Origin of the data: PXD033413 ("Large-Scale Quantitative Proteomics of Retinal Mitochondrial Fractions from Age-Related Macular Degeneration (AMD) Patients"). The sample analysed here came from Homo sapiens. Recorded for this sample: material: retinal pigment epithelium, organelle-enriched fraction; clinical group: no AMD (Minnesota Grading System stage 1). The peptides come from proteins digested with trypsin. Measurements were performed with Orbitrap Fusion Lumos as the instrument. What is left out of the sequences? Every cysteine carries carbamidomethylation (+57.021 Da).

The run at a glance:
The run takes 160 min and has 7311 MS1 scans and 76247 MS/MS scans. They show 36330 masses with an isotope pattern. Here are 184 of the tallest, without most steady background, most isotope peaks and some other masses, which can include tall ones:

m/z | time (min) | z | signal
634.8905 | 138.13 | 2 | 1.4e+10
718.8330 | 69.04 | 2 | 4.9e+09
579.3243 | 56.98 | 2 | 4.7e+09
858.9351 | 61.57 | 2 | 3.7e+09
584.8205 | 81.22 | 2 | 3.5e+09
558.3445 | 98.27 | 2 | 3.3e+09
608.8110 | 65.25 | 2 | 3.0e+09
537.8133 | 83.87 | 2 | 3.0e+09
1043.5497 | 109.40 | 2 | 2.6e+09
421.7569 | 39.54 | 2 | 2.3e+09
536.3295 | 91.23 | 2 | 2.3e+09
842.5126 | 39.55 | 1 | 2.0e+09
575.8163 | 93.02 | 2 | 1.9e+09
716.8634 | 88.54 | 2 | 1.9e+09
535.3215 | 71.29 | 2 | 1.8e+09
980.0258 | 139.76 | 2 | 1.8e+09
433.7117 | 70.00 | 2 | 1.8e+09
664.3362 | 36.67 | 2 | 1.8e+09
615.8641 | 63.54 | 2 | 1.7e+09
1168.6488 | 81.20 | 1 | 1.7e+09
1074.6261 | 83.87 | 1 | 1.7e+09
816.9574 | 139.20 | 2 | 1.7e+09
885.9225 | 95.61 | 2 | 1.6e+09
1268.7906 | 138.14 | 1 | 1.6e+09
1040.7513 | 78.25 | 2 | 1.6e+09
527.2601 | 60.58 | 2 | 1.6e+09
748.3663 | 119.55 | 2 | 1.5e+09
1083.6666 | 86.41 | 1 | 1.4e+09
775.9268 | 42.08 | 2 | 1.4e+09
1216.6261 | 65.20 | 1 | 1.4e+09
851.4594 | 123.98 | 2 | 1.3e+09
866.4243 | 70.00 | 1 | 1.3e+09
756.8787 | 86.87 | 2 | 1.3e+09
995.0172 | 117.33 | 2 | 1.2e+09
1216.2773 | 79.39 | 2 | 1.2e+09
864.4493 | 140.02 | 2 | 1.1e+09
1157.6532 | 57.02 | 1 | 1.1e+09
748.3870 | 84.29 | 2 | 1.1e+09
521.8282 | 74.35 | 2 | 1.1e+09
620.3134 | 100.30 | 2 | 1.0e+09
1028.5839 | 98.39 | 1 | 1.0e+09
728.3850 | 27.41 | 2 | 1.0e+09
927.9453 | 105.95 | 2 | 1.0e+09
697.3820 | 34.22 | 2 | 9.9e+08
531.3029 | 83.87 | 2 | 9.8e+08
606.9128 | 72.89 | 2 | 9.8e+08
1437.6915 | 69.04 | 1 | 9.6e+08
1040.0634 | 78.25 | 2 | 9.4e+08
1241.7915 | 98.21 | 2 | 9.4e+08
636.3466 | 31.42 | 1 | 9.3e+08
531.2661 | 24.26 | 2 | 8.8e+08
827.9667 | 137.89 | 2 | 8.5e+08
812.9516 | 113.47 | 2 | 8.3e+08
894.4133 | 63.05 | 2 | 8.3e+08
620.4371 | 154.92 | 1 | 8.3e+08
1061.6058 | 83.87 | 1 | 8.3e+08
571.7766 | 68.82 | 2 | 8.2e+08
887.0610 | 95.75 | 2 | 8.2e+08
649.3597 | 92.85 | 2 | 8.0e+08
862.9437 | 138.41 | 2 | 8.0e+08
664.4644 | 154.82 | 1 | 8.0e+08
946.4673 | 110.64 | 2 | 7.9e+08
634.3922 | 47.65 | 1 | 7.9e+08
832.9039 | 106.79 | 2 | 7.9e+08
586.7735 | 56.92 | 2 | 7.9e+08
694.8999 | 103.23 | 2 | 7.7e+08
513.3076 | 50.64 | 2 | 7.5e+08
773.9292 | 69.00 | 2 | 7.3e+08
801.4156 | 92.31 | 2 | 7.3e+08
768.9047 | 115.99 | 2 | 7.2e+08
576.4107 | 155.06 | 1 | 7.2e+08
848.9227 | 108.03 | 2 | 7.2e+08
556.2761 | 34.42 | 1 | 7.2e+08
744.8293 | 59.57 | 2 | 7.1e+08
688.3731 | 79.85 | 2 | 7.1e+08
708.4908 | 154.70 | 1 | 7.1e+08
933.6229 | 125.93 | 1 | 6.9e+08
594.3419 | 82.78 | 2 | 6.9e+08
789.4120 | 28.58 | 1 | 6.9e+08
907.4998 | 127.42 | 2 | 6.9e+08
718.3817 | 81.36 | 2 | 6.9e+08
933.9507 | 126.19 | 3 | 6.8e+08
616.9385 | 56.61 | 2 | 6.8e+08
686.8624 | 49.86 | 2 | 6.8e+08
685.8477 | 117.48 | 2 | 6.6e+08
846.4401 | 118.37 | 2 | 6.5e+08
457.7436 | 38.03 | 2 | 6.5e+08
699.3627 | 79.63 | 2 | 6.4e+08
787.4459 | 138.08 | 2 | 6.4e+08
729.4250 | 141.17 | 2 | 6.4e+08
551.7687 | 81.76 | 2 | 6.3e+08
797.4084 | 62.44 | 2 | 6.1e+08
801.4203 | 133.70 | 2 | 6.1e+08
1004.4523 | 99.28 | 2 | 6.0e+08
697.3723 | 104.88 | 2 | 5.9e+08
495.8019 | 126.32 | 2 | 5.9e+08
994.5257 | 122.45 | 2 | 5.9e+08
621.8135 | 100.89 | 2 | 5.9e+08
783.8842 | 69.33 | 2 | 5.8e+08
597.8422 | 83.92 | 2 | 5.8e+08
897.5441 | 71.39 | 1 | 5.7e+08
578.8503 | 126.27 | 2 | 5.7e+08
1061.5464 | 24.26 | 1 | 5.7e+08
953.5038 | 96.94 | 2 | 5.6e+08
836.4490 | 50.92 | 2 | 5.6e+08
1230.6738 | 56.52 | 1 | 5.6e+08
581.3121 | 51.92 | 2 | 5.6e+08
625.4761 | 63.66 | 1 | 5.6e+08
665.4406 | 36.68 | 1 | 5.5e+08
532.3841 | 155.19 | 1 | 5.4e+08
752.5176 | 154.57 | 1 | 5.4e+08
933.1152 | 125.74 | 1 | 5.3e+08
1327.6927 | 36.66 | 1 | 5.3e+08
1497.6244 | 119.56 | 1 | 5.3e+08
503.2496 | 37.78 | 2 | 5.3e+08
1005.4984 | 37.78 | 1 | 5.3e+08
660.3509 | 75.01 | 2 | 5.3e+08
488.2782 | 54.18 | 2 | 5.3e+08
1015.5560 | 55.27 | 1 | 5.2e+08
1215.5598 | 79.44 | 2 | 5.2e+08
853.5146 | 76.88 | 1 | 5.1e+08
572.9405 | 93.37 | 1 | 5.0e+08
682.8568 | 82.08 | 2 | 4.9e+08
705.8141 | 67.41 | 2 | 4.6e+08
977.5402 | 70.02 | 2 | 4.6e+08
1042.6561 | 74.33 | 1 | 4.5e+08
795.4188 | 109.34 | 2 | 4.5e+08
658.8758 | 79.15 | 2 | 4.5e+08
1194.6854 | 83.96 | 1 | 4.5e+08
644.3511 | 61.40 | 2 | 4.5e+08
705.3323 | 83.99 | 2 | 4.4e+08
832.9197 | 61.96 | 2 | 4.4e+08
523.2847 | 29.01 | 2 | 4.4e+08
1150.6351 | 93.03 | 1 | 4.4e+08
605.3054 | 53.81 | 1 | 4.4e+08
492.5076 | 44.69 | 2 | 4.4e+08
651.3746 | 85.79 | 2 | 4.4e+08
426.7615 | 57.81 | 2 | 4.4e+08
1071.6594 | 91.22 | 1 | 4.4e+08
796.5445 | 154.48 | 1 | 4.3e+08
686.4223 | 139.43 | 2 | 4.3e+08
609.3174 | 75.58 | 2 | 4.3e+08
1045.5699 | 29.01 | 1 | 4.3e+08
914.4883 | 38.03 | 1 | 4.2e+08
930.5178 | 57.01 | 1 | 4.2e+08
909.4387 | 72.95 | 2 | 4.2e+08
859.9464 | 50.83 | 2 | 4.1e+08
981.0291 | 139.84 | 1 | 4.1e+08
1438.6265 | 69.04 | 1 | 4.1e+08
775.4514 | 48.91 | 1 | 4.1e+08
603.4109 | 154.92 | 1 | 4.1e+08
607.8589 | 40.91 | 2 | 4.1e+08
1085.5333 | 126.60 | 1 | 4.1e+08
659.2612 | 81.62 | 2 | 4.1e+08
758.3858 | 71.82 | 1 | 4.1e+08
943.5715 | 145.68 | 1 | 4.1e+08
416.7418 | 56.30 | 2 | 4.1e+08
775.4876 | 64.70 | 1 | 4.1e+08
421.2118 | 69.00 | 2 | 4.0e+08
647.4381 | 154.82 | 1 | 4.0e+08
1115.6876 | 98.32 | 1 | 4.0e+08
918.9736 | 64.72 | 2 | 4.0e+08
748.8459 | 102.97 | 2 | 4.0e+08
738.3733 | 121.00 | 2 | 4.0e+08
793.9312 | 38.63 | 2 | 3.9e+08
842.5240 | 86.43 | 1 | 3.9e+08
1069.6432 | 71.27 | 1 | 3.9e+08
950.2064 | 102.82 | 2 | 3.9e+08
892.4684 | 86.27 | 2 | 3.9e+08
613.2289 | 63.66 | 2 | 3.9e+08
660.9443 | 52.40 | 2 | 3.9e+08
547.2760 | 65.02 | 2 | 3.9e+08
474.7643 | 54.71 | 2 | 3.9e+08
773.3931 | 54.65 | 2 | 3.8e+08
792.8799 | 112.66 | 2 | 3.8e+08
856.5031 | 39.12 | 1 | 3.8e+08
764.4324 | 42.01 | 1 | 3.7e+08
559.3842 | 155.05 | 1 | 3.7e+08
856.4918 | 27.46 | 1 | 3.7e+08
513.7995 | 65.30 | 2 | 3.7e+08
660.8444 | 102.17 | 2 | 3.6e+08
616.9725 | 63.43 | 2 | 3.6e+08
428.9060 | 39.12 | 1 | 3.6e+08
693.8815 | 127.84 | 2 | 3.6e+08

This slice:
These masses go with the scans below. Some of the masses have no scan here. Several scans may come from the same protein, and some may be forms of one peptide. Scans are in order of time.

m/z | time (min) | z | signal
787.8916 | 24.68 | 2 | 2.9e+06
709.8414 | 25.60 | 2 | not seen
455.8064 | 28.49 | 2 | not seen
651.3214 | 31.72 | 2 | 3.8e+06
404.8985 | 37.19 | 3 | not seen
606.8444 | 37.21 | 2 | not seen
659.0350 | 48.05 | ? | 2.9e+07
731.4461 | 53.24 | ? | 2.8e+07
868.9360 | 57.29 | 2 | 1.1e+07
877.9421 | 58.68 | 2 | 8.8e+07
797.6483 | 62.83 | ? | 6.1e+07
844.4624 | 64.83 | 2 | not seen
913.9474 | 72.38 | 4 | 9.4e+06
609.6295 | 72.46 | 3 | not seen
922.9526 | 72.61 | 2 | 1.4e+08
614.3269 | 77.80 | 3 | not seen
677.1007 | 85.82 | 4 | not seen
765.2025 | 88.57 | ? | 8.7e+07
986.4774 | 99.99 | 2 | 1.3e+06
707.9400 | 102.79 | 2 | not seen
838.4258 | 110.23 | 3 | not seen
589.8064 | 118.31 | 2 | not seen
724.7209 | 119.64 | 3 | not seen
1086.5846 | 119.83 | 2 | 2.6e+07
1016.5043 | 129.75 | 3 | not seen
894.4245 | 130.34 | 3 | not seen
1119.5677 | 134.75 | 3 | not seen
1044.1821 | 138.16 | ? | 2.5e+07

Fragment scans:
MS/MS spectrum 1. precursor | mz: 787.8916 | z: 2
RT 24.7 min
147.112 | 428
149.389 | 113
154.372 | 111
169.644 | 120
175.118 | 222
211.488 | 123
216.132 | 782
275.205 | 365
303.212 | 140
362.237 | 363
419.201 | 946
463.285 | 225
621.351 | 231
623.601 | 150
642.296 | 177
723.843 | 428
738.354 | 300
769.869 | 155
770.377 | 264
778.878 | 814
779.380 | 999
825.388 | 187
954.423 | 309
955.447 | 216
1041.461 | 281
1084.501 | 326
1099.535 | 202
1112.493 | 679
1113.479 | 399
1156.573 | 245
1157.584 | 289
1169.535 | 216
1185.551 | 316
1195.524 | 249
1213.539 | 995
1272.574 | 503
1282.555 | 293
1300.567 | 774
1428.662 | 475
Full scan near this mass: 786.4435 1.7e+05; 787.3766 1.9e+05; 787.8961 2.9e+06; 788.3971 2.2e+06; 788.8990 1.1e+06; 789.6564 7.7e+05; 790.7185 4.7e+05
Peak annotations: 147.112 y1, 275.205 y2, 362.237 y3, 463.285 y4, 621.351 y6, 1156.573 y11, 419.201 b3, 738.354 b6, 825.388 b7, 954.423 b8, 1041.461 b9, 1112.493 b10, 1213.539 b11, 1300.567 b12, 1428.662 b13, 1195.524 b11-H2O, 1282.555 b12-H2O, 1084.501 a10, 1185.551 a11, 1272.574 a12, 778.878 parent-H2O 2+, 779.380 parent-NH3 2+, 216.132 int SK, 1157.584 y11 iso1
Suggested sequence: RFDGYVSESATSKK
Probability: 99%
Protein: Long-chain fatty acid transport protein 1 (SLC27A1, Q6PCB7)

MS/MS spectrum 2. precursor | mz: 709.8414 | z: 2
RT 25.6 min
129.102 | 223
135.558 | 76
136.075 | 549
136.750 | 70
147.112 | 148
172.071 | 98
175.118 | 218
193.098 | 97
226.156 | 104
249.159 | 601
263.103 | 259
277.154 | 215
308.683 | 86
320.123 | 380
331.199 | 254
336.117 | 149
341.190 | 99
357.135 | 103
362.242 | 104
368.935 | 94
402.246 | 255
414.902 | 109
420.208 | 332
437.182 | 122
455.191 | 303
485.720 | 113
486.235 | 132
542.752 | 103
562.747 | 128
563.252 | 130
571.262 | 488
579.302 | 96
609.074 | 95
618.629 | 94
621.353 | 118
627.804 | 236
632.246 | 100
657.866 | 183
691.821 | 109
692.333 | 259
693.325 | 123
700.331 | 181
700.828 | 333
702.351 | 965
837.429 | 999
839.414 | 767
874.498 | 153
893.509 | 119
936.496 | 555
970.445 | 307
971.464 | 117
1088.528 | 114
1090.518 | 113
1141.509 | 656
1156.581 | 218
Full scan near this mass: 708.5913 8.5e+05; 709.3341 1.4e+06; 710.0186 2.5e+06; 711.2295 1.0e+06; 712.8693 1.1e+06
Compared with scan 1, the neutral mass is about 156.10 Da lighter. Recurring here: scan 1's y1, y3, y6 and y11. Shifted by that mass: scan 1's b3 to 263.103 (b2 here).
Peak annotations: 147.112 y1, 362.242 y3, 621.353 y6, 837.429 y8, 936.496 y9, 1156.581 y11, 263.103 b2, 320.123 b3, 129.102 y1-H2O, 336.117 int DGY, 136.075 Imm-Y
Suggested sequence: FDGYVSESATSKK
Probability: 99%
Protein: Long-chain fatty acid transport protein 1 (SLC27A1, Q6PCB7)

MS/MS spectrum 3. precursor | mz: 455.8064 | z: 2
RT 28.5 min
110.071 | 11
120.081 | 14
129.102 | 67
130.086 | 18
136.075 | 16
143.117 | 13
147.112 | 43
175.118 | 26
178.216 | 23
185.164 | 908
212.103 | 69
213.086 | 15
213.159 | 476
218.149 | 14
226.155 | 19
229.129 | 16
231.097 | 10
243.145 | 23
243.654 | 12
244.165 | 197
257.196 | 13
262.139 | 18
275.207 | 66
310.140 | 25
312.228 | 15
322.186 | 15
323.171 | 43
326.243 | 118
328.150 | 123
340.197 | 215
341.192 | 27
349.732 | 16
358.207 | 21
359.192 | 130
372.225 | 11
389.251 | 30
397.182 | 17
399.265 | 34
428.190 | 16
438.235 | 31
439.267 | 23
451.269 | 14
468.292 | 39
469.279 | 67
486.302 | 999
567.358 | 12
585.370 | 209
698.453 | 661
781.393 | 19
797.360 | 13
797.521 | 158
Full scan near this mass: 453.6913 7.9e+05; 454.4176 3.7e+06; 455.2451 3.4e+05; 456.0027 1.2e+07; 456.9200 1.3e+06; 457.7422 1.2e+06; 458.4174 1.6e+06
Peak annotations: 147.112 y1, 275.207 y2, 389.251 y3, 486.302 y4, 243.654 y4 2+, 585.370 y5, 698.453 y6, 349.732 y6 2+, 797.521 y7, 399.265 y7 2+, 213.159 b2, 326.243 b3, 129.102 y1-H2O, 130.086 y1-NH3, 257.196 y2-H2O, 372.225 y3-NH3, 468.292 y4-H2O, 469.279 y4-NH3, 185.164 a2, 212.103 int PN, 243.145 int NK, 312.228 int VLV, 340.197 int PNK, 439.267 int VPNK
Suggested sequence: IVLVPNKK
Probability: 99%
Protein: Sterol 26-hydroxylase, mitochondrial (CYP27A1, Q02318)

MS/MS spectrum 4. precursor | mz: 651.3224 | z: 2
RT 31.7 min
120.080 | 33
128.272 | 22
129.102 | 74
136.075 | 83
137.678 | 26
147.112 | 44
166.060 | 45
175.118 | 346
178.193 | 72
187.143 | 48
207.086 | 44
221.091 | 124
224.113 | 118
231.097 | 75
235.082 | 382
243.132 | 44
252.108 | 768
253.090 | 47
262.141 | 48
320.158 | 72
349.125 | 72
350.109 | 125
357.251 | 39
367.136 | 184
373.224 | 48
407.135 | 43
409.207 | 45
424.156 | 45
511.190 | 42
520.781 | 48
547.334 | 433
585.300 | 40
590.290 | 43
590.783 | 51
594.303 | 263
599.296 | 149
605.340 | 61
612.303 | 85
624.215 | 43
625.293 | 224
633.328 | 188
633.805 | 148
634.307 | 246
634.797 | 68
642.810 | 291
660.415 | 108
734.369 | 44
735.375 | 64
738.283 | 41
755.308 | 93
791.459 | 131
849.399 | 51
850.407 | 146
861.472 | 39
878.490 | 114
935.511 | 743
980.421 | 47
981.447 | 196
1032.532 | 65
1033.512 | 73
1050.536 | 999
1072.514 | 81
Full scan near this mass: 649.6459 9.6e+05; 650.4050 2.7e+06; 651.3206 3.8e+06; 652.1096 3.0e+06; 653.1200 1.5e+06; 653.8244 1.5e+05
Peak annotations: 175.118 y1, 547.334 y4, 660.415 y5, 791.459 y6, 878.490 y7, 935.511 y8, 1050.536 y9, 594.303 y10 2+, 252.108 b2, 367.136 b3, 424.156 b4, 511.190 b5, 755.308 b7, 1032.532 y9-H2O, 1033.512 y9-NH3, 585.300 y10-H2O 2+, 235.082 b2-NH3, 349.125 b3-H2O, 350.109 b3-NH3, 407.135 b4-NH3, 624.215 b6-H2O, 738.283 b7-NH3, 224.113 a2, 642.810 parent-NH3 2+, 373.224 int PFK, 120.080 Imm-F
Suggested sequence: NHN(+0.98)GSMLPFKR
Probability: 99%
Protein: 1-acyl-sn-glycerol-3-phosphate acyltransferase alpha (AGPAT1, Q99943)

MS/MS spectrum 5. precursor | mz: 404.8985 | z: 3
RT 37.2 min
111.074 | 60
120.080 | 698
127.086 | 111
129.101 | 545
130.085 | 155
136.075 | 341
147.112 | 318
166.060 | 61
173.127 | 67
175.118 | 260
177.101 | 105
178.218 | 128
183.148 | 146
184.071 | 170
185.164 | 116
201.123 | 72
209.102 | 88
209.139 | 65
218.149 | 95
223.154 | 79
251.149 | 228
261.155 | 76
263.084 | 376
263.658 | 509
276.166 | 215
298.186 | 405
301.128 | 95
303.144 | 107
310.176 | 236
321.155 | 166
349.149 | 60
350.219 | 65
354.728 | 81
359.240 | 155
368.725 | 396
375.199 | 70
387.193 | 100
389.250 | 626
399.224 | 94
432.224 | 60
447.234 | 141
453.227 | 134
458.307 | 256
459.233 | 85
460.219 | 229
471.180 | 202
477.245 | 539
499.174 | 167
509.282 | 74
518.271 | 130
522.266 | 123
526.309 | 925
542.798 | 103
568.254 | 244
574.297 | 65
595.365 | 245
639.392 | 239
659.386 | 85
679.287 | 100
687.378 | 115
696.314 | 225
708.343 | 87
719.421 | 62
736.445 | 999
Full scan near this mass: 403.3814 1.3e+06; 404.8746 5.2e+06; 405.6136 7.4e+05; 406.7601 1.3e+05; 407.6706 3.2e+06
Peak annotations: 175.118 y1, 276.166 y2, 389.250 y3, 526.309 y4, 263.658 y4 2+, 639.392 y5, 736.445 y6, 368.725 y6 2+, 542.798 y10 2+, 477.245 b5, 574.297 b6, 687.378 b7, 509.282 y4-NH3, 719.421 y6-NH3, 459.233 b5-H2O, 460.219 b5-NH3, 659.386 a7, 399.224 parent-NH3 3+, 223.154 int IH-CO, 251.149 int IH, 349.149 int GSGF, 120.080 Imm-F
Suggested sequence: KGSGFPIHLTR
Probability: 99%
Protein: Cytochrome P450 7B1 (CYP7B1, O75881)

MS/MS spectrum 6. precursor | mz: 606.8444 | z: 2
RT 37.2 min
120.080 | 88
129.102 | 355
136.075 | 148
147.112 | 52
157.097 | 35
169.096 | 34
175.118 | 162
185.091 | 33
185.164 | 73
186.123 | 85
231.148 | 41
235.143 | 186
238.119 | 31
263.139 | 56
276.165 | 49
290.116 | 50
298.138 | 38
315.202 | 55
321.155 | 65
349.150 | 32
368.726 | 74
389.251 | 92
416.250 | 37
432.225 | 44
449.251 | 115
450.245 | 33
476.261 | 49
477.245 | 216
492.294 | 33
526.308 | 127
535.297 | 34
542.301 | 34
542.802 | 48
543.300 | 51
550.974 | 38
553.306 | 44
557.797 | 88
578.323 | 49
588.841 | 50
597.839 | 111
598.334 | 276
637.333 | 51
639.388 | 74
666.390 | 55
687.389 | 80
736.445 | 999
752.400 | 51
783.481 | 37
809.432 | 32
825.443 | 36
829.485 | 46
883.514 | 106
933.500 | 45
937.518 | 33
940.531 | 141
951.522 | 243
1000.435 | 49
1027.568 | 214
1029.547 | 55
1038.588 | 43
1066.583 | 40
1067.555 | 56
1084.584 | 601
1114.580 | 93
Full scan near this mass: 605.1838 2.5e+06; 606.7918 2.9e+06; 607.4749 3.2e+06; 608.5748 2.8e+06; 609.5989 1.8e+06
Same neutral mass as scan 5, in a different charge state and at about the same time. The peaks in common include that scan's y1, y2, y3, y4, y5, y6, y6 2+ and y10 2+.
Peak annotations: 175.118 y1, 276.165 y2, 389.251 y3, 526.308 y4, 639.388 y5, 736.445 y6, 368.726 y6 2+, 883.514 y7, 940.531 y8, 1027.568 y9, 1084.584 y10, 542.802 y10 2+, 186.123 b2, 477.245 b5, 687.389 b7, 937.518 b9, 1066.583 y10-H2O, 1067.555 y10-NH3, 169.096 b2-NH3, 449.251 a5, 597.839 parent-H2O 2+, 598.334 parent-NH3 2+, 349.150 int GSGF, 120.080 Imm-F, 543.300 y10 2+ iso1
Suggested sequence: KGSGFPIHLTR
Probability: 99%
Protein: Cytochrome P450 7B1 (CYP7B1, O75881)
Further peaks fit a co-eluting peptide: VYGDIIHTPAK, charge 2, m/z 607.33; its peaks: 147.112 y1, 263.139 b2, 315.202 y3, 416.250 y4, 553.306 y5, 666.390 y6, 951.522 y9, 1114.580 y10

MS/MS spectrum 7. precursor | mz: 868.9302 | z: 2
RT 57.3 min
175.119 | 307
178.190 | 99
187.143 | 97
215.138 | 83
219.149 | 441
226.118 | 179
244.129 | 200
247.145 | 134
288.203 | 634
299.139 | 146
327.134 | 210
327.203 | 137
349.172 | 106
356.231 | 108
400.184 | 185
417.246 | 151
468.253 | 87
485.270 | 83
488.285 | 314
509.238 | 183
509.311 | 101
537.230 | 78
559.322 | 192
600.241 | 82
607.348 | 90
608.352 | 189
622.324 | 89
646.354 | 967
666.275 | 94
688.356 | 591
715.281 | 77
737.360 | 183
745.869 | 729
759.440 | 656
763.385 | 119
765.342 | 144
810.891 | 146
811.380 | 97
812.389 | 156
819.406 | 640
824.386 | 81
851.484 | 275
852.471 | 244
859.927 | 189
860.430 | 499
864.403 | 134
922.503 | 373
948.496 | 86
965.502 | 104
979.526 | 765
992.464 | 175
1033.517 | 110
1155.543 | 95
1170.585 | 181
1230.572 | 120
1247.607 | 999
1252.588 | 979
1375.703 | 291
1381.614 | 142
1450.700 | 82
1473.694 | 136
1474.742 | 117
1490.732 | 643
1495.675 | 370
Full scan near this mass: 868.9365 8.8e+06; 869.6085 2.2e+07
Peak annotations: 175.119 y1, 288.203 y2, 417.246 y3, 488.285 y4, 559.322 y5, 646.354 y6, 759.440 y7, 922.503 y8, 979.526 y9, 1247.607 y12, 1375.703 y13, 688.356 y13 2+, 1490.732 y14, 745.869 y14 2+, 819.406 y15 2+, 247.145 b2, 1230.572 y12-NH3, 1473.694 y14-NH3, 737.360 y14-NH3 2+, 810.891 y15-NH3 2+, 219.149 a2, 859.927 parent-H2O 2+, 860.430 parent-NH3 2+, 226.118 int KD(-18.01), 244.129 int DK
Suggested sequence: VFDKD(-18.01)GNGYISAAELR
Probability: 85%
Lower-ranked matches: anything else (confidence 15%)
Protein: Calmodulin-1 (CALM1, P0DP23)

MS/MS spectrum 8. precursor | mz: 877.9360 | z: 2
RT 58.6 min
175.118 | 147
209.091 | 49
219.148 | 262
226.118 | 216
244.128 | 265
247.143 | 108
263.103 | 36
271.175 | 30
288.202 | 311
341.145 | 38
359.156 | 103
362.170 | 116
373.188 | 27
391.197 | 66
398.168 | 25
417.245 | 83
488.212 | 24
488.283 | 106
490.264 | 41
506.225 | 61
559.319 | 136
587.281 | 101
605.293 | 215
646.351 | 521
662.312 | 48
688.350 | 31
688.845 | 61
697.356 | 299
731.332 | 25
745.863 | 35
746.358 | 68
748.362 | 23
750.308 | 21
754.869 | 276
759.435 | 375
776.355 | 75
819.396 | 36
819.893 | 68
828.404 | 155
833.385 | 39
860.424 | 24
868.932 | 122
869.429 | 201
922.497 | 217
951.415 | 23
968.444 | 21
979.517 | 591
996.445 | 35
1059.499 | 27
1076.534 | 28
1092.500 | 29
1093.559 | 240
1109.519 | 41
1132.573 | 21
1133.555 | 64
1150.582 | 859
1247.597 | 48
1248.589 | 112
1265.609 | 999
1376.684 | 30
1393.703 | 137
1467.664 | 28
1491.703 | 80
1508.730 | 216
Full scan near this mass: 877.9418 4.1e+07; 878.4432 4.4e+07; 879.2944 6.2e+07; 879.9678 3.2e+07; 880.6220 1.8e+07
Against scan 7, the neutral mass is about 18.01 Da heavier. Recurring here: that scan's y2, y3, y4, y5, y6, y7, y8 and y9. Moved by the same mass, divided by the ion's charge: scan 7's y12 to 1265.609, y13 to 1393.703, y13 2+ to 697.356, y14 to 1508.730, y14 2+ to 754.869.
Peak annotations: 175.118 y1, 288.202 y2, 417.245 y3, 488.283 y4, 559.319 y5, 646.351 y6, 759.435 y7, 922.497 y8, 979.517 y9, 1093.559 y10, 1150.582 y11, 1265.609 y12, 1393.703 y13, 697.356 y13 2+, 1508.730 y14, 754.869 y14 2+, 828.404 y15 2+, 247.143 b2, 362.170 b3, 490.264 b4, 605.293 b5, 662.312 b6, 776.355 b7, 833.385 b8, 996.445 b9, 1109.519 b10, 1467.664 b14, 271.175 y2-NH3, 1076.534 y10-NH3, 1132.573 y11-H2O, 1133.555 y11-NH3, 1247.597 y12-H2O, 1248.589 y12-NH3, 1376.684 y13-NH3, 688.350 y13-H2O 2+, 688.845 y13-NH3 2+, 1491.703 y14-NH3, 745.863 y14-H2O 2+, 746.358 y14-NH3 2+, 819.396 y15-H2O 2+, 819.893 y15-NH3 2+, 587.281 b5-H2O, 1092.500 b10-NH3, 219.148 a2, 748.362 a7, 968.444 a9, 868.932 parent-H2O 2+, 869.429 parent-NH3 2+, 244.128 int DK, 263.103 int FD, 359.156 int DKD, 391.197 int FDK, 506.225 int FDKD
Suggested sequence: VFDKDGNGYISAAELR
Probability: 99%
Protein: Calmodulin-1 (CALM1, P0DP23)

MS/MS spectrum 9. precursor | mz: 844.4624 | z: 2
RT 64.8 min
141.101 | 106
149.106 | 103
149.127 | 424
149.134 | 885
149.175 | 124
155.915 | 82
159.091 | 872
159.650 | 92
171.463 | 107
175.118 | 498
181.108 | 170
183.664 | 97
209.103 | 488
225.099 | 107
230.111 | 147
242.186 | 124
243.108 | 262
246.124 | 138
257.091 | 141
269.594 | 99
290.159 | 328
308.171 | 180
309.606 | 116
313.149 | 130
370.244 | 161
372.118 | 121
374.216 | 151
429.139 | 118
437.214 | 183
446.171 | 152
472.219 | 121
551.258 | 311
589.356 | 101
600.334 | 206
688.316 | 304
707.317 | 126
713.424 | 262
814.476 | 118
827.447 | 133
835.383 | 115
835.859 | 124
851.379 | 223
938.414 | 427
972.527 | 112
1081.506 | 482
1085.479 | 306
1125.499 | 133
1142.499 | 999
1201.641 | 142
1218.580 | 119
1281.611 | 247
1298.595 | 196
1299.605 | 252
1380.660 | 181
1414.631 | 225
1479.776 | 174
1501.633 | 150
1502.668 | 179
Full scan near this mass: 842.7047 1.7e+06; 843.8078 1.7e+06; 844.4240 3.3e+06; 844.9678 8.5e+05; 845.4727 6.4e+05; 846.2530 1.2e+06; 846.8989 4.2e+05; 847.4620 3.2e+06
Peak annotations: 242.186 b2, 370.244 b3, 600.334 b5, 713.424 b6, 972.527 b9, 1201.641 b11
Suggested sequence: LKQTEITSATQNQLL
Probability: 85%
Lower-ranked matches: anything else (confidence 15%)
Protein: Kinesin-like protein KIF21A (KIF21A, Q7Z4S6)

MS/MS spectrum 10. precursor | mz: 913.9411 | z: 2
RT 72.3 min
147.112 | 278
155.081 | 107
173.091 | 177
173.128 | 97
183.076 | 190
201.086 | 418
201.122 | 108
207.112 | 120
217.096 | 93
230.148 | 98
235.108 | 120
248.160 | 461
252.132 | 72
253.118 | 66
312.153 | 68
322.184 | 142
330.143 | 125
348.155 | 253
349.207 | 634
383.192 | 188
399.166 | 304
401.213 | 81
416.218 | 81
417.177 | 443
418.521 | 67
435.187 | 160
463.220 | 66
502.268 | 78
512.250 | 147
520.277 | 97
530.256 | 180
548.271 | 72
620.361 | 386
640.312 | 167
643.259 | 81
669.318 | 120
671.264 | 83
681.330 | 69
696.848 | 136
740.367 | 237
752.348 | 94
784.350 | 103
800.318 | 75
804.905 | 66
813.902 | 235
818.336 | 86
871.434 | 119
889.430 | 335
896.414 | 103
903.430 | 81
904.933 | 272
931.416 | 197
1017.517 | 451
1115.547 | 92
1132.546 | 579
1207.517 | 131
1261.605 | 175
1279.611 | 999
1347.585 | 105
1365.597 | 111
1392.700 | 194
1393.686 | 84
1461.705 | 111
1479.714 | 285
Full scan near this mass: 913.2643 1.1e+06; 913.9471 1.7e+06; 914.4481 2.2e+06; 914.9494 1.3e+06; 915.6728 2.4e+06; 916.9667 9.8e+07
Peak annotations: 147.112 y1, 248.160 y2, 349.207 y3, 620.361 y6, 889.430 y9, 1017.517 y10, 1132.546 y11, 1279.611 y12, 640.312 y12 2+, 1392.700 y13, 696.848 y13 2+, 1479.714 y14, 740.367 y14 2+, 813.902 y15 2+, 201.086 b2, 348.155 b3, 435.187 b4, 548.271 b5, 1207.517 b11, 1365.597 b13, 230.148 y2-H2O, 1261.605 y12-H2O, 1461.705 y14-H2O, 804.905 y15-H2O 2+, 183.076 b2-H2O, 330.143 b3-H2O, 417.177 b4-H2O, 530.256 b5-H2O, 1347.585 b13-H2O, 173.091 a2, 520.277 a5, 904.933 parent-H2O 2+, 173.128 int SL-CO, 201.122 int SL, 207.112 int FS-CO, 217.096 int FS-H2O, 235.108 int FS, 463.220 int SLFD
Suggested sequence: EAFSLFDKDGD(-18.01)GTITTK
Probability: 45%
Lower-ranked matches: EAFSLFDKD(-18.01)GDGTITTK (confidence 45%)
The doubt is over which residue is modified.
Protein: Calmodulin-1 (CALM1, P0DP23)

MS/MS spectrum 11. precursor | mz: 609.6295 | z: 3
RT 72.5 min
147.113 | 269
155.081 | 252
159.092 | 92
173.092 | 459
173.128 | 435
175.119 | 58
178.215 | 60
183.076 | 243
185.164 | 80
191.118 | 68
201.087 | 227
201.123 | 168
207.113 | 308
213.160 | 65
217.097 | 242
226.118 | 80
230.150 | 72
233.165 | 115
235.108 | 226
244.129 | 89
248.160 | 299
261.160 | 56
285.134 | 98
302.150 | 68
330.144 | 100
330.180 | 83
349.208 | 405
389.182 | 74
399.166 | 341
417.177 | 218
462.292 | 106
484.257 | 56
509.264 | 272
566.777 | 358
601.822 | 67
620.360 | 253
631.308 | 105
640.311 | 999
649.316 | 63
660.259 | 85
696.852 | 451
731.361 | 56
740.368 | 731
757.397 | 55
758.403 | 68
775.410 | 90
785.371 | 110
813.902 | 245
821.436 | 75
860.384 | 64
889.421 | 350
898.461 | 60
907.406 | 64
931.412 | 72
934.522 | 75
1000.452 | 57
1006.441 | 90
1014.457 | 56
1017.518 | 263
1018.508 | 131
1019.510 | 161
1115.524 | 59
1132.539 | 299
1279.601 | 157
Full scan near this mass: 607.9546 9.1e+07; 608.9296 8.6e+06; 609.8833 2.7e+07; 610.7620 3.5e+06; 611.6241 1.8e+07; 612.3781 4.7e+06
Peak annotations: 147.113 y1, 248.160 y2, 349.208 y3, 462.292 y4, 620.360 y6, 889.421 y9, 1017.518 y10, 509.264 y10 2+, 1132.539 y11, 566.777 y11 2+, 640.311 y12 2+, 696.852 y13 2+, 740.368 y14 2+, 813.902 y15 2+, 201.087 b2, 230.150 y2-H2O, 1115.524 y11-NH3, 631.308 y12-H2O 2+, 731.361 y14-H2O 2+, 183.076 b2-H2O, 330.144 b3-H2O, 417.177 b4-H2O, 173.092 a2, 173.128 int SL-CO, 201.123 int SL, 207.113 int FS-CO, 217.097 int FS-H2O, 226.118 int KD(-18.01), 233.165 int LF-CO, 235.108 int FS, 244.129 int DK, 261.160 int LF
Suggested sequence: EAFSLFDKD(-18.01)GDGTITTK
Probability: 45%
Lower-ranked matches: EAFSLFDKDGD(-18.01)GTITTK (confidence 40%)
The doubt is over which residue is modified.
Protein: Calmodulin-1 (CALM1, P0DP23)

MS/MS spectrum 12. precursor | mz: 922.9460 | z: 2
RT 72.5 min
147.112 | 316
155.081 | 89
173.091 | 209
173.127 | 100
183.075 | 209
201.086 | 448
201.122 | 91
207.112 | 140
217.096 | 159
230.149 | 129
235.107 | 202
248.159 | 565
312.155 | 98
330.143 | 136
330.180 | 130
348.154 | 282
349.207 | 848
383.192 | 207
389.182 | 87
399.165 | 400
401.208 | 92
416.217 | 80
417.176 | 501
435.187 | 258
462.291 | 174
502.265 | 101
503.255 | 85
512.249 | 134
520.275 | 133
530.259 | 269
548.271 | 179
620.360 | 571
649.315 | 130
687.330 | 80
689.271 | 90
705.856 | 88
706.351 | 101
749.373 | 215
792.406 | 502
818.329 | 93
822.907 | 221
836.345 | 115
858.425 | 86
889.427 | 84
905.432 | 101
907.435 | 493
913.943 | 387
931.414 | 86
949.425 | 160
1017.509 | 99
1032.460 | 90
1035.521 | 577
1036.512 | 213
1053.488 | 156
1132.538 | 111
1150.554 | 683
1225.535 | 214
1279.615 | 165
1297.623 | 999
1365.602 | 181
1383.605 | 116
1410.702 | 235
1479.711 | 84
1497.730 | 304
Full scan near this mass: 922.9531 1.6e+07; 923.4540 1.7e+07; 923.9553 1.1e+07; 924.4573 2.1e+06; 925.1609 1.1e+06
Peak annotations: 147.112 y1, 248.159 y2, 349.207 y3, 462.291 y4, 620.360 y6, 792.406 y8, 907.435 y9, 1035.521 y10, 1150.554 y11, 1297.623 y12, 649.315 y12 2+, 1410.702 y13, 705.856 y13 2+, 1497.730 y14, 749.373 y14 2+, 822.907 y15 2+, 858.425 y16 2+, 201.086 b2, 348.154 b3, 435.187 b4, 548.271 b5, 1053.488 b9, 1225.535 b11, 1383.605 b13, 230.149 y2-H2O, 889.427 y9-H2O, 1017.509 y10-H2O, 1132.538 y11-H2O, 1279.615 y12-H2O, 183.075 b2-H2O, 330.143 b3-H2O, 417.176 b4-H2O, 530.259 b5-H2O, 1365.602 b13-H2O, 173.091 a2, 520.275 a5, 913.943 parent-H2O 2+, 173.127 int SL-CO, 201.122 int SL, 207.112 int FS-CO, 217.096 int FS-H2O, 235.107 int FS
Suggested sequence: EAFSLFDKDGDGTITTK
Probability: 99%
Protein: Calmodulin-1 (CALM1, P0DP23)

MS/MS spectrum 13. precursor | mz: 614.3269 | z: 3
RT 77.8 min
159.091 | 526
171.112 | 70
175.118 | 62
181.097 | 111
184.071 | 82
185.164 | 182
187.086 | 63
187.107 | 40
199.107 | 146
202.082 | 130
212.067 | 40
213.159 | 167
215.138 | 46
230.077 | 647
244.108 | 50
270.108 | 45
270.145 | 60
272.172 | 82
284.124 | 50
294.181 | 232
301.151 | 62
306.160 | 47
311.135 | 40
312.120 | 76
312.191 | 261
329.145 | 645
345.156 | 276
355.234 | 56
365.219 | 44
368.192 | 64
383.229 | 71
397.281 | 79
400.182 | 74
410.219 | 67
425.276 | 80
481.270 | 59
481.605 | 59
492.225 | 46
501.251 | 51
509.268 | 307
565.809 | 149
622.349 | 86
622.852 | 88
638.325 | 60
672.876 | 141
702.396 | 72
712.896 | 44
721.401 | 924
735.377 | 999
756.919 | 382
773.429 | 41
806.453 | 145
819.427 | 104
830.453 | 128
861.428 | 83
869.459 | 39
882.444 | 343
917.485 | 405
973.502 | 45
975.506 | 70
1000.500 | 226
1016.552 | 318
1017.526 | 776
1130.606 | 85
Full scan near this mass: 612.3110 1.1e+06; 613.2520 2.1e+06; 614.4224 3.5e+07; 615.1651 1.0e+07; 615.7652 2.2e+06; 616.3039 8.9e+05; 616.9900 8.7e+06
Peak annotations: 175.118 y1, 272.172 y2, 819.427 y6, 410.219 y6 2+, 1017.526 y8, 509.268 y8 2+, 1130.606 y9, 565.809 y9 2+, 622.349 y10 2+, 672.876 y11 2+, 721.401 y12 2+, 756.919 y13 2+, 806.453 y14 2+, 230.077 b2, 329.145 b3, 400.182 b4, 1000.500 y8-NH3, 212.067 b2-H2O, 311.135 b3-H2O, 312.120 b3-NH3, 202.082 a2, 301.151 a3, 171.112 int VA, 181.097 int PT-H2O, 199.107 int PT, 215.138 int TI, 270.145 int APT, 294.181 int PTI-H2O, 312.191 int PTI, 383.229 int APTI, 425.276 int PTII, 622.852 y10 2+ iso1
Suggested sequence: NDVAPTIIPTPMYRPR
Probability: 99%
Protein: Cadherin-3 (CDH3, P22223)

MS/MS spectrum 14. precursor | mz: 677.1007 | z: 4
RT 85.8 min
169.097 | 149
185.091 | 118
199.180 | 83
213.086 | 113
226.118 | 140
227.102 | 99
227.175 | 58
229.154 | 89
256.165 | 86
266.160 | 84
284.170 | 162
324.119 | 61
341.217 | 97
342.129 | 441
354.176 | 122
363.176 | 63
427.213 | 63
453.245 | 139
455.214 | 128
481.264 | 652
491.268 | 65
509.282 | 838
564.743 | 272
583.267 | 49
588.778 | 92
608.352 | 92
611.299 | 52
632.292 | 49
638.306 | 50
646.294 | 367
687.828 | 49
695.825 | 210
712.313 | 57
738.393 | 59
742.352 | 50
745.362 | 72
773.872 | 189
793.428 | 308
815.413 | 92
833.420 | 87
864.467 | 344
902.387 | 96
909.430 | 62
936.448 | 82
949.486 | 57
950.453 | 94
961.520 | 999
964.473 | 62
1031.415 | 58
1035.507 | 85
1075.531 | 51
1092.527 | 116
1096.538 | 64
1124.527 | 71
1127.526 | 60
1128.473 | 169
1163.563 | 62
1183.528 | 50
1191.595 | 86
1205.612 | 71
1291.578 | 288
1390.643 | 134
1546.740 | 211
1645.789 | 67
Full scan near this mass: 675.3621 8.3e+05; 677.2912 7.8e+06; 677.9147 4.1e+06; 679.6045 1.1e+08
Peak annotations: 284.170 y2, 509.282 y4, 608.352 y5, 793.428 y7, 864.467 y8, 961.520 y9, 481.264 y9 2+, 213.086 b2, 342.129 b3, 455.214 b4, 583.267 b5, 712.313 b6, 1291.578 b11, 646.294 b11 2+, 1390.643 b12, 695.825 b12 2+, 745.362 b13 2+, 1546.740 b14, 773.872 b14 2+, 1645.789 b15, 266.160 y2-H2O, 491.268 y4-H2O, 324.119 b3-H2O, 185.091 a2, 169.097 int PA, 226.118 int PQ, 227.102 int PE, 256.165 int VVG, 354.176 int PAGQ, 363.176 int PQH, 453.245 int QVPQ
Suggested sequence: DPEIQEALHEEVVGVVPAGQVPQHK
Probability: 98%
Protein: Sterol 26-hydroxylase, mitochondrial (CYP27A1, Q02318)

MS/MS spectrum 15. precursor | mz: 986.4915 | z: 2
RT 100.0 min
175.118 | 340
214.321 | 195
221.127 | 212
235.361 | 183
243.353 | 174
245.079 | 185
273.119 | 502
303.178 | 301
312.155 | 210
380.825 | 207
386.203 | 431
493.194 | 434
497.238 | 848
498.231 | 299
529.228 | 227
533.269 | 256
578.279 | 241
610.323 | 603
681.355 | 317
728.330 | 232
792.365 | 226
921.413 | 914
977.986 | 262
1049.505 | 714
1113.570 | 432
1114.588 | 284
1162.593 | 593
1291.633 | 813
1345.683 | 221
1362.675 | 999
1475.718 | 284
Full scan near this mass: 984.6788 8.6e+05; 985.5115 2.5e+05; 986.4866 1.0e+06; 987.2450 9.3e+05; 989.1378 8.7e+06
Peak annotations: 175.118 y1, 303.178 y2, 533.269 y4, 792.365 y6, 921.413 y7, 1049.505 y8, 1162.593 y9, 1291.633 y10, 1362.675 y11, 312.155 b3, 497.238 b5, 610.323 b6, 681.355 b7, 977.986 parent-NH3 2+, 273.119 int SGQ, 386.203 int KEQ
Suggested sequence: (-17.03)-QLSGQLAELKEQMTEQR
Probability: 99%
Protein: Inositol 1,4,5-trisphosphate-gated calcium channel ITPR2 (ITPR2, Q14571)

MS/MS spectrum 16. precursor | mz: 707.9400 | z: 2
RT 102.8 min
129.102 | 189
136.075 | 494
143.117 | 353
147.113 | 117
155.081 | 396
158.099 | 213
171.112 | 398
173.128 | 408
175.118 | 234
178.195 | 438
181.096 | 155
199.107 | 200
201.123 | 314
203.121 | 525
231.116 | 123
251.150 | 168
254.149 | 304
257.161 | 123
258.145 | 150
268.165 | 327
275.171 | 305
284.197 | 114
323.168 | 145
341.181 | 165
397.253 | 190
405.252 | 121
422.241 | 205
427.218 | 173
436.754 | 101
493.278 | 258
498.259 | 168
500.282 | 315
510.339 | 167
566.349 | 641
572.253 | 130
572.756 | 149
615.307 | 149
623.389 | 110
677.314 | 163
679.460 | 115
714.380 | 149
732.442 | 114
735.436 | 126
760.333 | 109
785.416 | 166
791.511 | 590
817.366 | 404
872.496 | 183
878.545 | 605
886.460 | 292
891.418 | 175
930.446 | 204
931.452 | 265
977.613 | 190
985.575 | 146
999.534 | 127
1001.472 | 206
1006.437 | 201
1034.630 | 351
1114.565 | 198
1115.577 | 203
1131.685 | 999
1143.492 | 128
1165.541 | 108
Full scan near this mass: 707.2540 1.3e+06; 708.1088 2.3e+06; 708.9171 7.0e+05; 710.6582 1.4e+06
Peak annotations: 147.113 y1, 397.253 y3, 510.339 y4, 791.511 y7, 878.545 y8, 977.613 y9, 1034.630 y10, 1131.685 y11, 566.349 y11 2+, 171.112 b2, 284.197 b3, 129.102 y1-H2O, 143.117 a2, 254.149 int PGV, 268.165 int LPG, 341.181 int PGVS
Suggested sequence: GILPGVSPLALHIK
Probability: 99%
Protein: Inactive phospholipase C-like protein 1 (PLCL1, Q15111)

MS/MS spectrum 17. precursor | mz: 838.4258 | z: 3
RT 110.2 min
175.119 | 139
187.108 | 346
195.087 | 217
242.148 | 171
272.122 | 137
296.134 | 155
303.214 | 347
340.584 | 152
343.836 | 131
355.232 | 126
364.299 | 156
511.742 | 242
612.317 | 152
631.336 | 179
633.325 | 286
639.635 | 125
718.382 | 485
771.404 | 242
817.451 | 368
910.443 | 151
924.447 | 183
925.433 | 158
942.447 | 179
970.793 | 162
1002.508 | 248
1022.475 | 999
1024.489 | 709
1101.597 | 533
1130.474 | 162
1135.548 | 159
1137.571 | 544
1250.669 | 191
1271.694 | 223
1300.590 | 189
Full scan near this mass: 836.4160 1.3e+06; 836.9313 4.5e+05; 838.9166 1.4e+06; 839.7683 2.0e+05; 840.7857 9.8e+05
Peak annotations: 633.325 y5, 925.433 y7, 1022.475 y8, 511.742 y8 2+, 1135.548 y9, 1024.489 b10, 1137.571 b11, 1250.669 b12, 296.134 int AHS, 355.232 int LLQ
Suggested sequence: NMGAHSVVLDLLQIPYEKNDEK
Probability: 90%
Protein: Inositol 1,4,5-trisphosphate-gated calcium channel ITPR2 (ITPR2, Q14571)

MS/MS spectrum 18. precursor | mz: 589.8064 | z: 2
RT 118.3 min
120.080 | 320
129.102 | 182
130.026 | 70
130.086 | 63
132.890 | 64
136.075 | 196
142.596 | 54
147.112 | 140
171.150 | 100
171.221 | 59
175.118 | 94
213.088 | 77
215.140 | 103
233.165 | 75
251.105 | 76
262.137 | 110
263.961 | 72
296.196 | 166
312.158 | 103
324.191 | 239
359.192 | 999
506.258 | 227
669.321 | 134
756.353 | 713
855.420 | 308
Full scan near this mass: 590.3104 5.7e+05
Peak annotations: 147.112 y1, 262.137 y2, 359.192 y3, 506.258 y4, 669.321 y5, 756.353 y6, 855.420 y7, 324.191 b3, 129.102 y1-H2O, 130.086 y1-NH3, 296.196 a3, 213.088 int PD, 120.080 Imm-F, 136.075 Imm-Y
Suggested sequence: (-17.03)-QLVVSYFPDK
Probability: 99%
Protein: Transmembrane protein 41A (TMEM41A, Q96HV5)

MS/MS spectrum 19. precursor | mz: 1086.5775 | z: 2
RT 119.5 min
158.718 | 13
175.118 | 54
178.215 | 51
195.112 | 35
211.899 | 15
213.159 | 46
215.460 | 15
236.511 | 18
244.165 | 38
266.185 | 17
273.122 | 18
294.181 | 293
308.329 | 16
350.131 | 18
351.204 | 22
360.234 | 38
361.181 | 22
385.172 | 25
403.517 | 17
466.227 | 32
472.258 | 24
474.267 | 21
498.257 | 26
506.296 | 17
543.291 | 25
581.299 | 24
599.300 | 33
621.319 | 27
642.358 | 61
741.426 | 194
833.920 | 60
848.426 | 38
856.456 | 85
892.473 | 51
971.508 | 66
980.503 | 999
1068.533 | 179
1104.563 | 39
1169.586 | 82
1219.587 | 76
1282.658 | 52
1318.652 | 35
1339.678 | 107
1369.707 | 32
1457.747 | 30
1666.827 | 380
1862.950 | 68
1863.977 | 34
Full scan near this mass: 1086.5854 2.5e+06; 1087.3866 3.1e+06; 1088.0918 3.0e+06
Peak annotations: 175.118 y1, 361.181 y3, 474.267 y4, 642.358 y6, 741.426 y7, 856.456 y8, 1068.533 y10, 1169.586 y11, 1282.658 y12, 1339.678 y13, 1666.827 y16, 833.920 y16 2+, 1862.950 y18, 980.503 y19 2+, 213.159 b2, 273.122 y2-NH3, 971.508 y19-H2O 2+, 195.112 int PP, 294.181 int PPV, 385.172 int PTEG, 498.257 int PTEGL, 599.300 int PTEGLT
Suggested sequence: VLPPVPTEGLTPDDVPALADR
Probability: 99%
Protein: 1-acyl-sn-glycerol-3-phosphate acyltransferase alpha (AGPAT1, Q99943)

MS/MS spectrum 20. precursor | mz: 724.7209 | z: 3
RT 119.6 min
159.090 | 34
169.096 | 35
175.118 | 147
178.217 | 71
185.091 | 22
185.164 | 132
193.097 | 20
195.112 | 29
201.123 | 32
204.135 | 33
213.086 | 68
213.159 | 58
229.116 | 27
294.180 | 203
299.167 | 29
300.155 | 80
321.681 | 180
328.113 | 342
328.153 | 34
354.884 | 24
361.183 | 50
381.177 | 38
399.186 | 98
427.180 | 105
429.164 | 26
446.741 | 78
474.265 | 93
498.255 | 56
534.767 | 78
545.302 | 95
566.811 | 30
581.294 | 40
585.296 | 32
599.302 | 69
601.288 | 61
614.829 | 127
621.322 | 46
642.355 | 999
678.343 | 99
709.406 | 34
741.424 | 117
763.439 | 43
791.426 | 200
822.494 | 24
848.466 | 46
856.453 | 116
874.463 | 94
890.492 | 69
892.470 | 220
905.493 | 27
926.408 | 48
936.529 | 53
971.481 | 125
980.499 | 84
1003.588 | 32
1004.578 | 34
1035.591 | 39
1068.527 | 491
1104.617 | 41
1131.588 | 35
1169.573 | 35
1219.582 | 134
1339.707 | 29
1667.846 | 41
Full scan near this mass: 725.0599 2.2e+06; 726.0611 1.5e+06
Same neutral mass as scan 19, in a different charge state and at about the same time. The peaks in common include scan 19's y3, y4, y6, y7, y8, y10, y11 and y19 2+.
Peak annotations: 175.118 y1, 361.183 y3, 474.265 y4, 545.302 y5, 642.355 y6, 321.681 y6 2+, 741.424 y7, 856.453 y8, 971.481 y9, 1068.527 y10, 534.767 y10 2+, 1169.573 y11, 585.296 y11 2+, 980.499 y19 2+, 213.159 b2, 890.492 b9, 1003.588 b10, 1104.617 b11, 185.164 a2, 169.096 int PA, 185.091 int PD-CO, 195.112 int PP, 213.086 int PD, 294.180 int PPV, 300.155 int EGL, 328.113 int PDD, 427.180 int PDDV, 498.255 int PTEGL, 581.294 int PVPTEG, 599.302 int PTEGLT, 621.322 int PPVPTE
Suggested sequence: VLPPVPTEGLTPDDVPALADR
Probability: 99%
Protein: 1-acyl-sn-glycerol-3-phosphate acyltransferase alpha (AGPAT1, Q99943)

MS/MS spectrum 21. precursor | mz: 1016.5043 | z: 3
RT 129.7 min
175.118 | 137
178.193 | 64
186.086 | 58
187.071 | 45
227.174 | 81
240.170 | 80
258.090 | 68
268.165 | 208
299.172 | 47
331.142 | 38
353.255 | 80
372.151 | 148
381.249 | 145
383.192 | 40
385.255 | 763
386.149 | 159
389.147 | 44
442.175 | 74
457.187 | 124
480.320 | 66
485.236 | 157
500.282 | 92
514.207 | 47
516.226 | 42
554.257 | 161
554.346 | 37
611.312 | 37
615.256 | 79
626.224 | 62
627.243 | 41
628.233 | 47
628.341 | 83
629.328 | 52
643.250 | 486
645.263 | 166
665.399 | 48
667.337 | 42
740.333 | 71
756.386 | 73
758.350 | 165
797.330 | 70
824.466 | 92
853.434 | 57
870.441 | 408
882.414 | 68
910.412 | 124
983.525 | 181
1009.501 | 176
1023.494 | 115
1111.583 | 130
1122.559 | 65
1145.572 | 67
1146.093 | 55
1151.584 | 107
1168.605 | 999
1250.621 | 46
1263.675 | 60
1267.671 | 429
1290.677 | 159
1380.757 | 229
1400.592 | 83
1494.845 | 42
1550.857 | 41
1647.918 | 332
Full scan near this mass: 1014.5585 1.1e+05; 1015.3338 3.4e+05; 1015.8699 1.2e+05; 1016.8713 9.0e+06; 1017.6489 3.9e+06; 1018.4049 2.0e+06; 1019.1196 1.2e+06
Peak annotations: 175.118 y1, 385.255 y3, 500.282 y4, 628.341 y5, 870.441 y7, 983.525 y8, 1111.583 y9, 1168.605 y10, 1267.671 y11, 1380.757 y12, 1550.857 y14, 1647.918 y15, 824.466 y15 2+, 1145.572 y21 2+, 187.071 b2, 372.151 b4, 485.236 b5, 645.263 b6, 758.350 b7, 1400.592 b13, 611.312 y5-NH3, 1151.584 y10-NH3, 628.233 b6-NH3, 740.333 b7-H2O, 186.086 int QG, 227.174 int LL, 258.090 int PC, 268.165 int PGL, 299.172 int QGL, 331.142 int GLC, 381.249 int PGLL, 386.149 int PCQ, 457.187 int PCQA, 480.320 int PGLLV, 514.207 int PCQAG, 643.250 int PCQAGE
Suggested sequence: DAQGLCIPCQAGEPGLLVGQINQQDPLR
Probability: 99%
Protein: Long-chain fatty acid transport protein 1 (SLC27A1, Q6PCB7)

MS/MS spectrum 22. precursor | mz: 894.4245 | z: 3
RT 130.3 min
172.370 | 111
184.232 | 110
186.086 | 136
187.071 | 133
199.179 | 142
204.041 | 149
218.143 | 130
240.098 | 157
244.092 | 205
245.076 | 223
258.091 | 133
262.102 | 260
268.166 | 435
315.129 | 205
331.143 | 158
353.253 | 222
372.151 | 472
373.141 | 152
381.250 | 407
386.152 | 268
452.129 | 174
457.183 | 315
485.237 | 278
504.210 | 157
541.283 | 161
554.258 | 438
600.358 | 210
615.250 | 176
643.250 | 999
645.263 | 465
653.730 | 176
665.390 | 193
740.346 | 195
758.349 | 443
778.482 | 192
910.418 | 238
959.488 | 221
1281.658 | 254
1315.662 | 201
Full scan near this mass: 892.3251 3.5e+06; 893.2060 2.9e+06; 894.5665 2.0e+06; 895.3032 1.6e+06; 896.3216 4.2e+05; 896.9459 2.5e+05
Compared with scan 21, the neutral mass is about 366.24 Da lighter. Shared peaks include scan 21's b2, b4, b5, b6 and b7. Moved by the same mass: scan 21's y5 to 262.102 (y2 here), y7 to 504.210 (y4 here).
Peak annotations: 262.102 y2, 504.210 y4, 187.071 b2, 315.129 b3, 372.151 b4, 485.237 b5, 645.263 b6, 758.349 b7, 244.092 y2-H2O, 245.076 y2-NH3, 740.346 b7-H2O, 268.166 int PGL, 331.143 int GLC, 381.250 int PGLL, 457.183 int PCQA, 643.250 int PCQAGE
Suggested sequence: DAQGLCIPCQAGEPGLLVGQINQQD
Probability: 90%
Protein: Long-chain fatty acid transport protein 1 (SLC27A1, Q6PCB7)

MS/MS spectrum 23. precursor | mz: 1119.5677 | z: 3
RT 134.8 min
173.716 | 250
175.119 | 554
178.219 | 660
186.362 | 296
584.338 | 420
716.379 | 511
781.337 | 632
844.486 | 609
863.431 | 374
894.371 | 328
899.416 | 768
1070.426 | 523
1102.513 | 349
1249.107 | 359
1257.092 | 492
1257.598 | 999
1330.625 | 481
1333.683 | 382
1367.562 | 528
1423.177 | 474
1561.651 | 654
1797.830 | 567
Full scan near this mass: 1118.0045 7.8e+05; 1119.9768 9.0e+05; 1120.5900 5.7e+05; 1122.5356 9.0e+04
Peak annotations: 175.119 y1, 1797.830 y14, 899.416 y14 2+, 1257.092 y21 2+, 1330.625 y22 2+, 584.338 b6, 844.486 b8, 1257.598 y21 2+ iso1
Suggested sequence: KGDLVAIFPPVLHGDPEIFEAPEEFRYDR
Probability: 60%
Lower-ranked matches: anything else (confidence 40%)
Protein: Cytochrome P450 7B1 (CYP7B1, O75881), if the peptide is right

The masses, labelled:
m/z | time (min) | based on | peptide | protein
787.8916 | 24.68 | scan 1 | RFDGYVSESATSKK | SLC27A1
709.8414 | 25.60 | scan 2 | FDGYVSESATSKK | SLC27A1
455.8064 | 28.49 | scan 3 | IVLVPNKK | CYP27A1
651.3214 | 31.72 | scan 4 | NHN(+0.98)GSMLPFKR | AGPAT1
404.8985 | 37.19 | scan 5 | KGSGFPIHLTR | CYP7B1
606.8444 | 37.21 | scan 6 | KGSGFPIHLTR | CYP7B1
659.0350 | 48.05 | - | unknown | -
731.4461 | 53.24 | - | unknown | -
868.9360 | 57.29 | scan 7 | VFDKD(-18.01)GNGYISAAELR | CALM1
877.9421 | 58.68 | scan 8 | VFDKDGNGYISAAELR | CALM1
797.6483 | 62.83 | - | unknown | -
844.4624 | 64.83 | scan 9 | LKQTEITSATQNQLL | KIF21A
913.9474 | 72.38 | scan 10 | EAFSLFDKDGD(-18.01)GTITTK (site uncertain) | CALM1
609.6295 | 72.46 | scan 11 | EAFSLFDKD(-18.01)GDGTITTK (site uncertain) | CALM1
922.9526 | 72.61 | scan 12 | EAFSLFDKDGDGTITTK | CALM1
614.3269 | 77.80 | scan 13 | NDVAPTIIPTPMYRPR | CDH3
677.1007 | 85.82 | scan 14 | DPEIQEALHEEVVGVVPAGQVPQHK | CYP27A1
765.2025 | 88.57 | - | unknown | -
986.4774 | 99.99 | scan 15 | (-17.03)-QLSGQLAELKEQMTEQR | ITPR2
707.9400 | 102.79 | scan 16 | GILPGVSPLALHIK | PLCL1
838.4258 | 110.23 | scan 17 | NMGAHSVVLDLLQIPYEKNDEK | ITPR2
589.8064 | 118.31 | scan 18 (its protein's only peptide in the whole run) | (-17.03)-QLVVSYFPDK | TMEM41A (rests on one peptide)
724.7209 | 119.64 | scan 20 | VLPPVPTEGLTPDDVPALADR | AGPAT1
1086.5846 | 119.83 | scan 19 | VLPPVPTEGLTPDDVPALADR | AGPAT1
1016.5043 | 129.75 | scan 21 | DAQGLCIPCQAGEPGLLVGQINQQDPLR | SLC27A1
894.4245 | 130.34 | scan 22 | DAQGLCIPCQAGEPGLLVGQINQQD | SLC27A1
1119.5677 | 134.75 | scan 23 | KGDLVAIFPPVLHGDPEIFEAPEEFRYDR (uncertain) | CYP7B1, if the peptide is right
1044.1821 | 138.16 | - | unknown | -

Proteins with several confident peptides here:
- Scans 1, 2, 21 and 22: 4 peptides of Long-chain fatty acid transport protein 1 (SLC27A1, Q6PCB7). These scans cover residues 434-475 of its 646 residues.
- Scans 3 and 14: 2 peptides of Sterol 26-hydroxylase, mitochondrial (CYP27A1, Q02318). These scans cover residues 354-378 and 514-521 of its 531 residues.
- Scans 4, 19 and 20: 2 peptides of 1-acyl-sn-glycerol-3-phosphate acyltransferase alpha (AGPAT1, Q99943). These scans cover residues 182-192 and 233-253 of its 283 residues.
- Scans 7, 8, 10, 11 and 12: 2 peptides of Calmodulin-1 (CALM1, P0DP23). These scans cover residues 15-31 and 92-107 of its 149 residues.
- Scans 15 and 17: 2 peptides of Inositol 1,4,5-trisphosphate-gated calcium channel ITPR2 (ITPR2, Q14571). These scans cover residues 1209-1230 and 2662-2678 of its 2701 residues.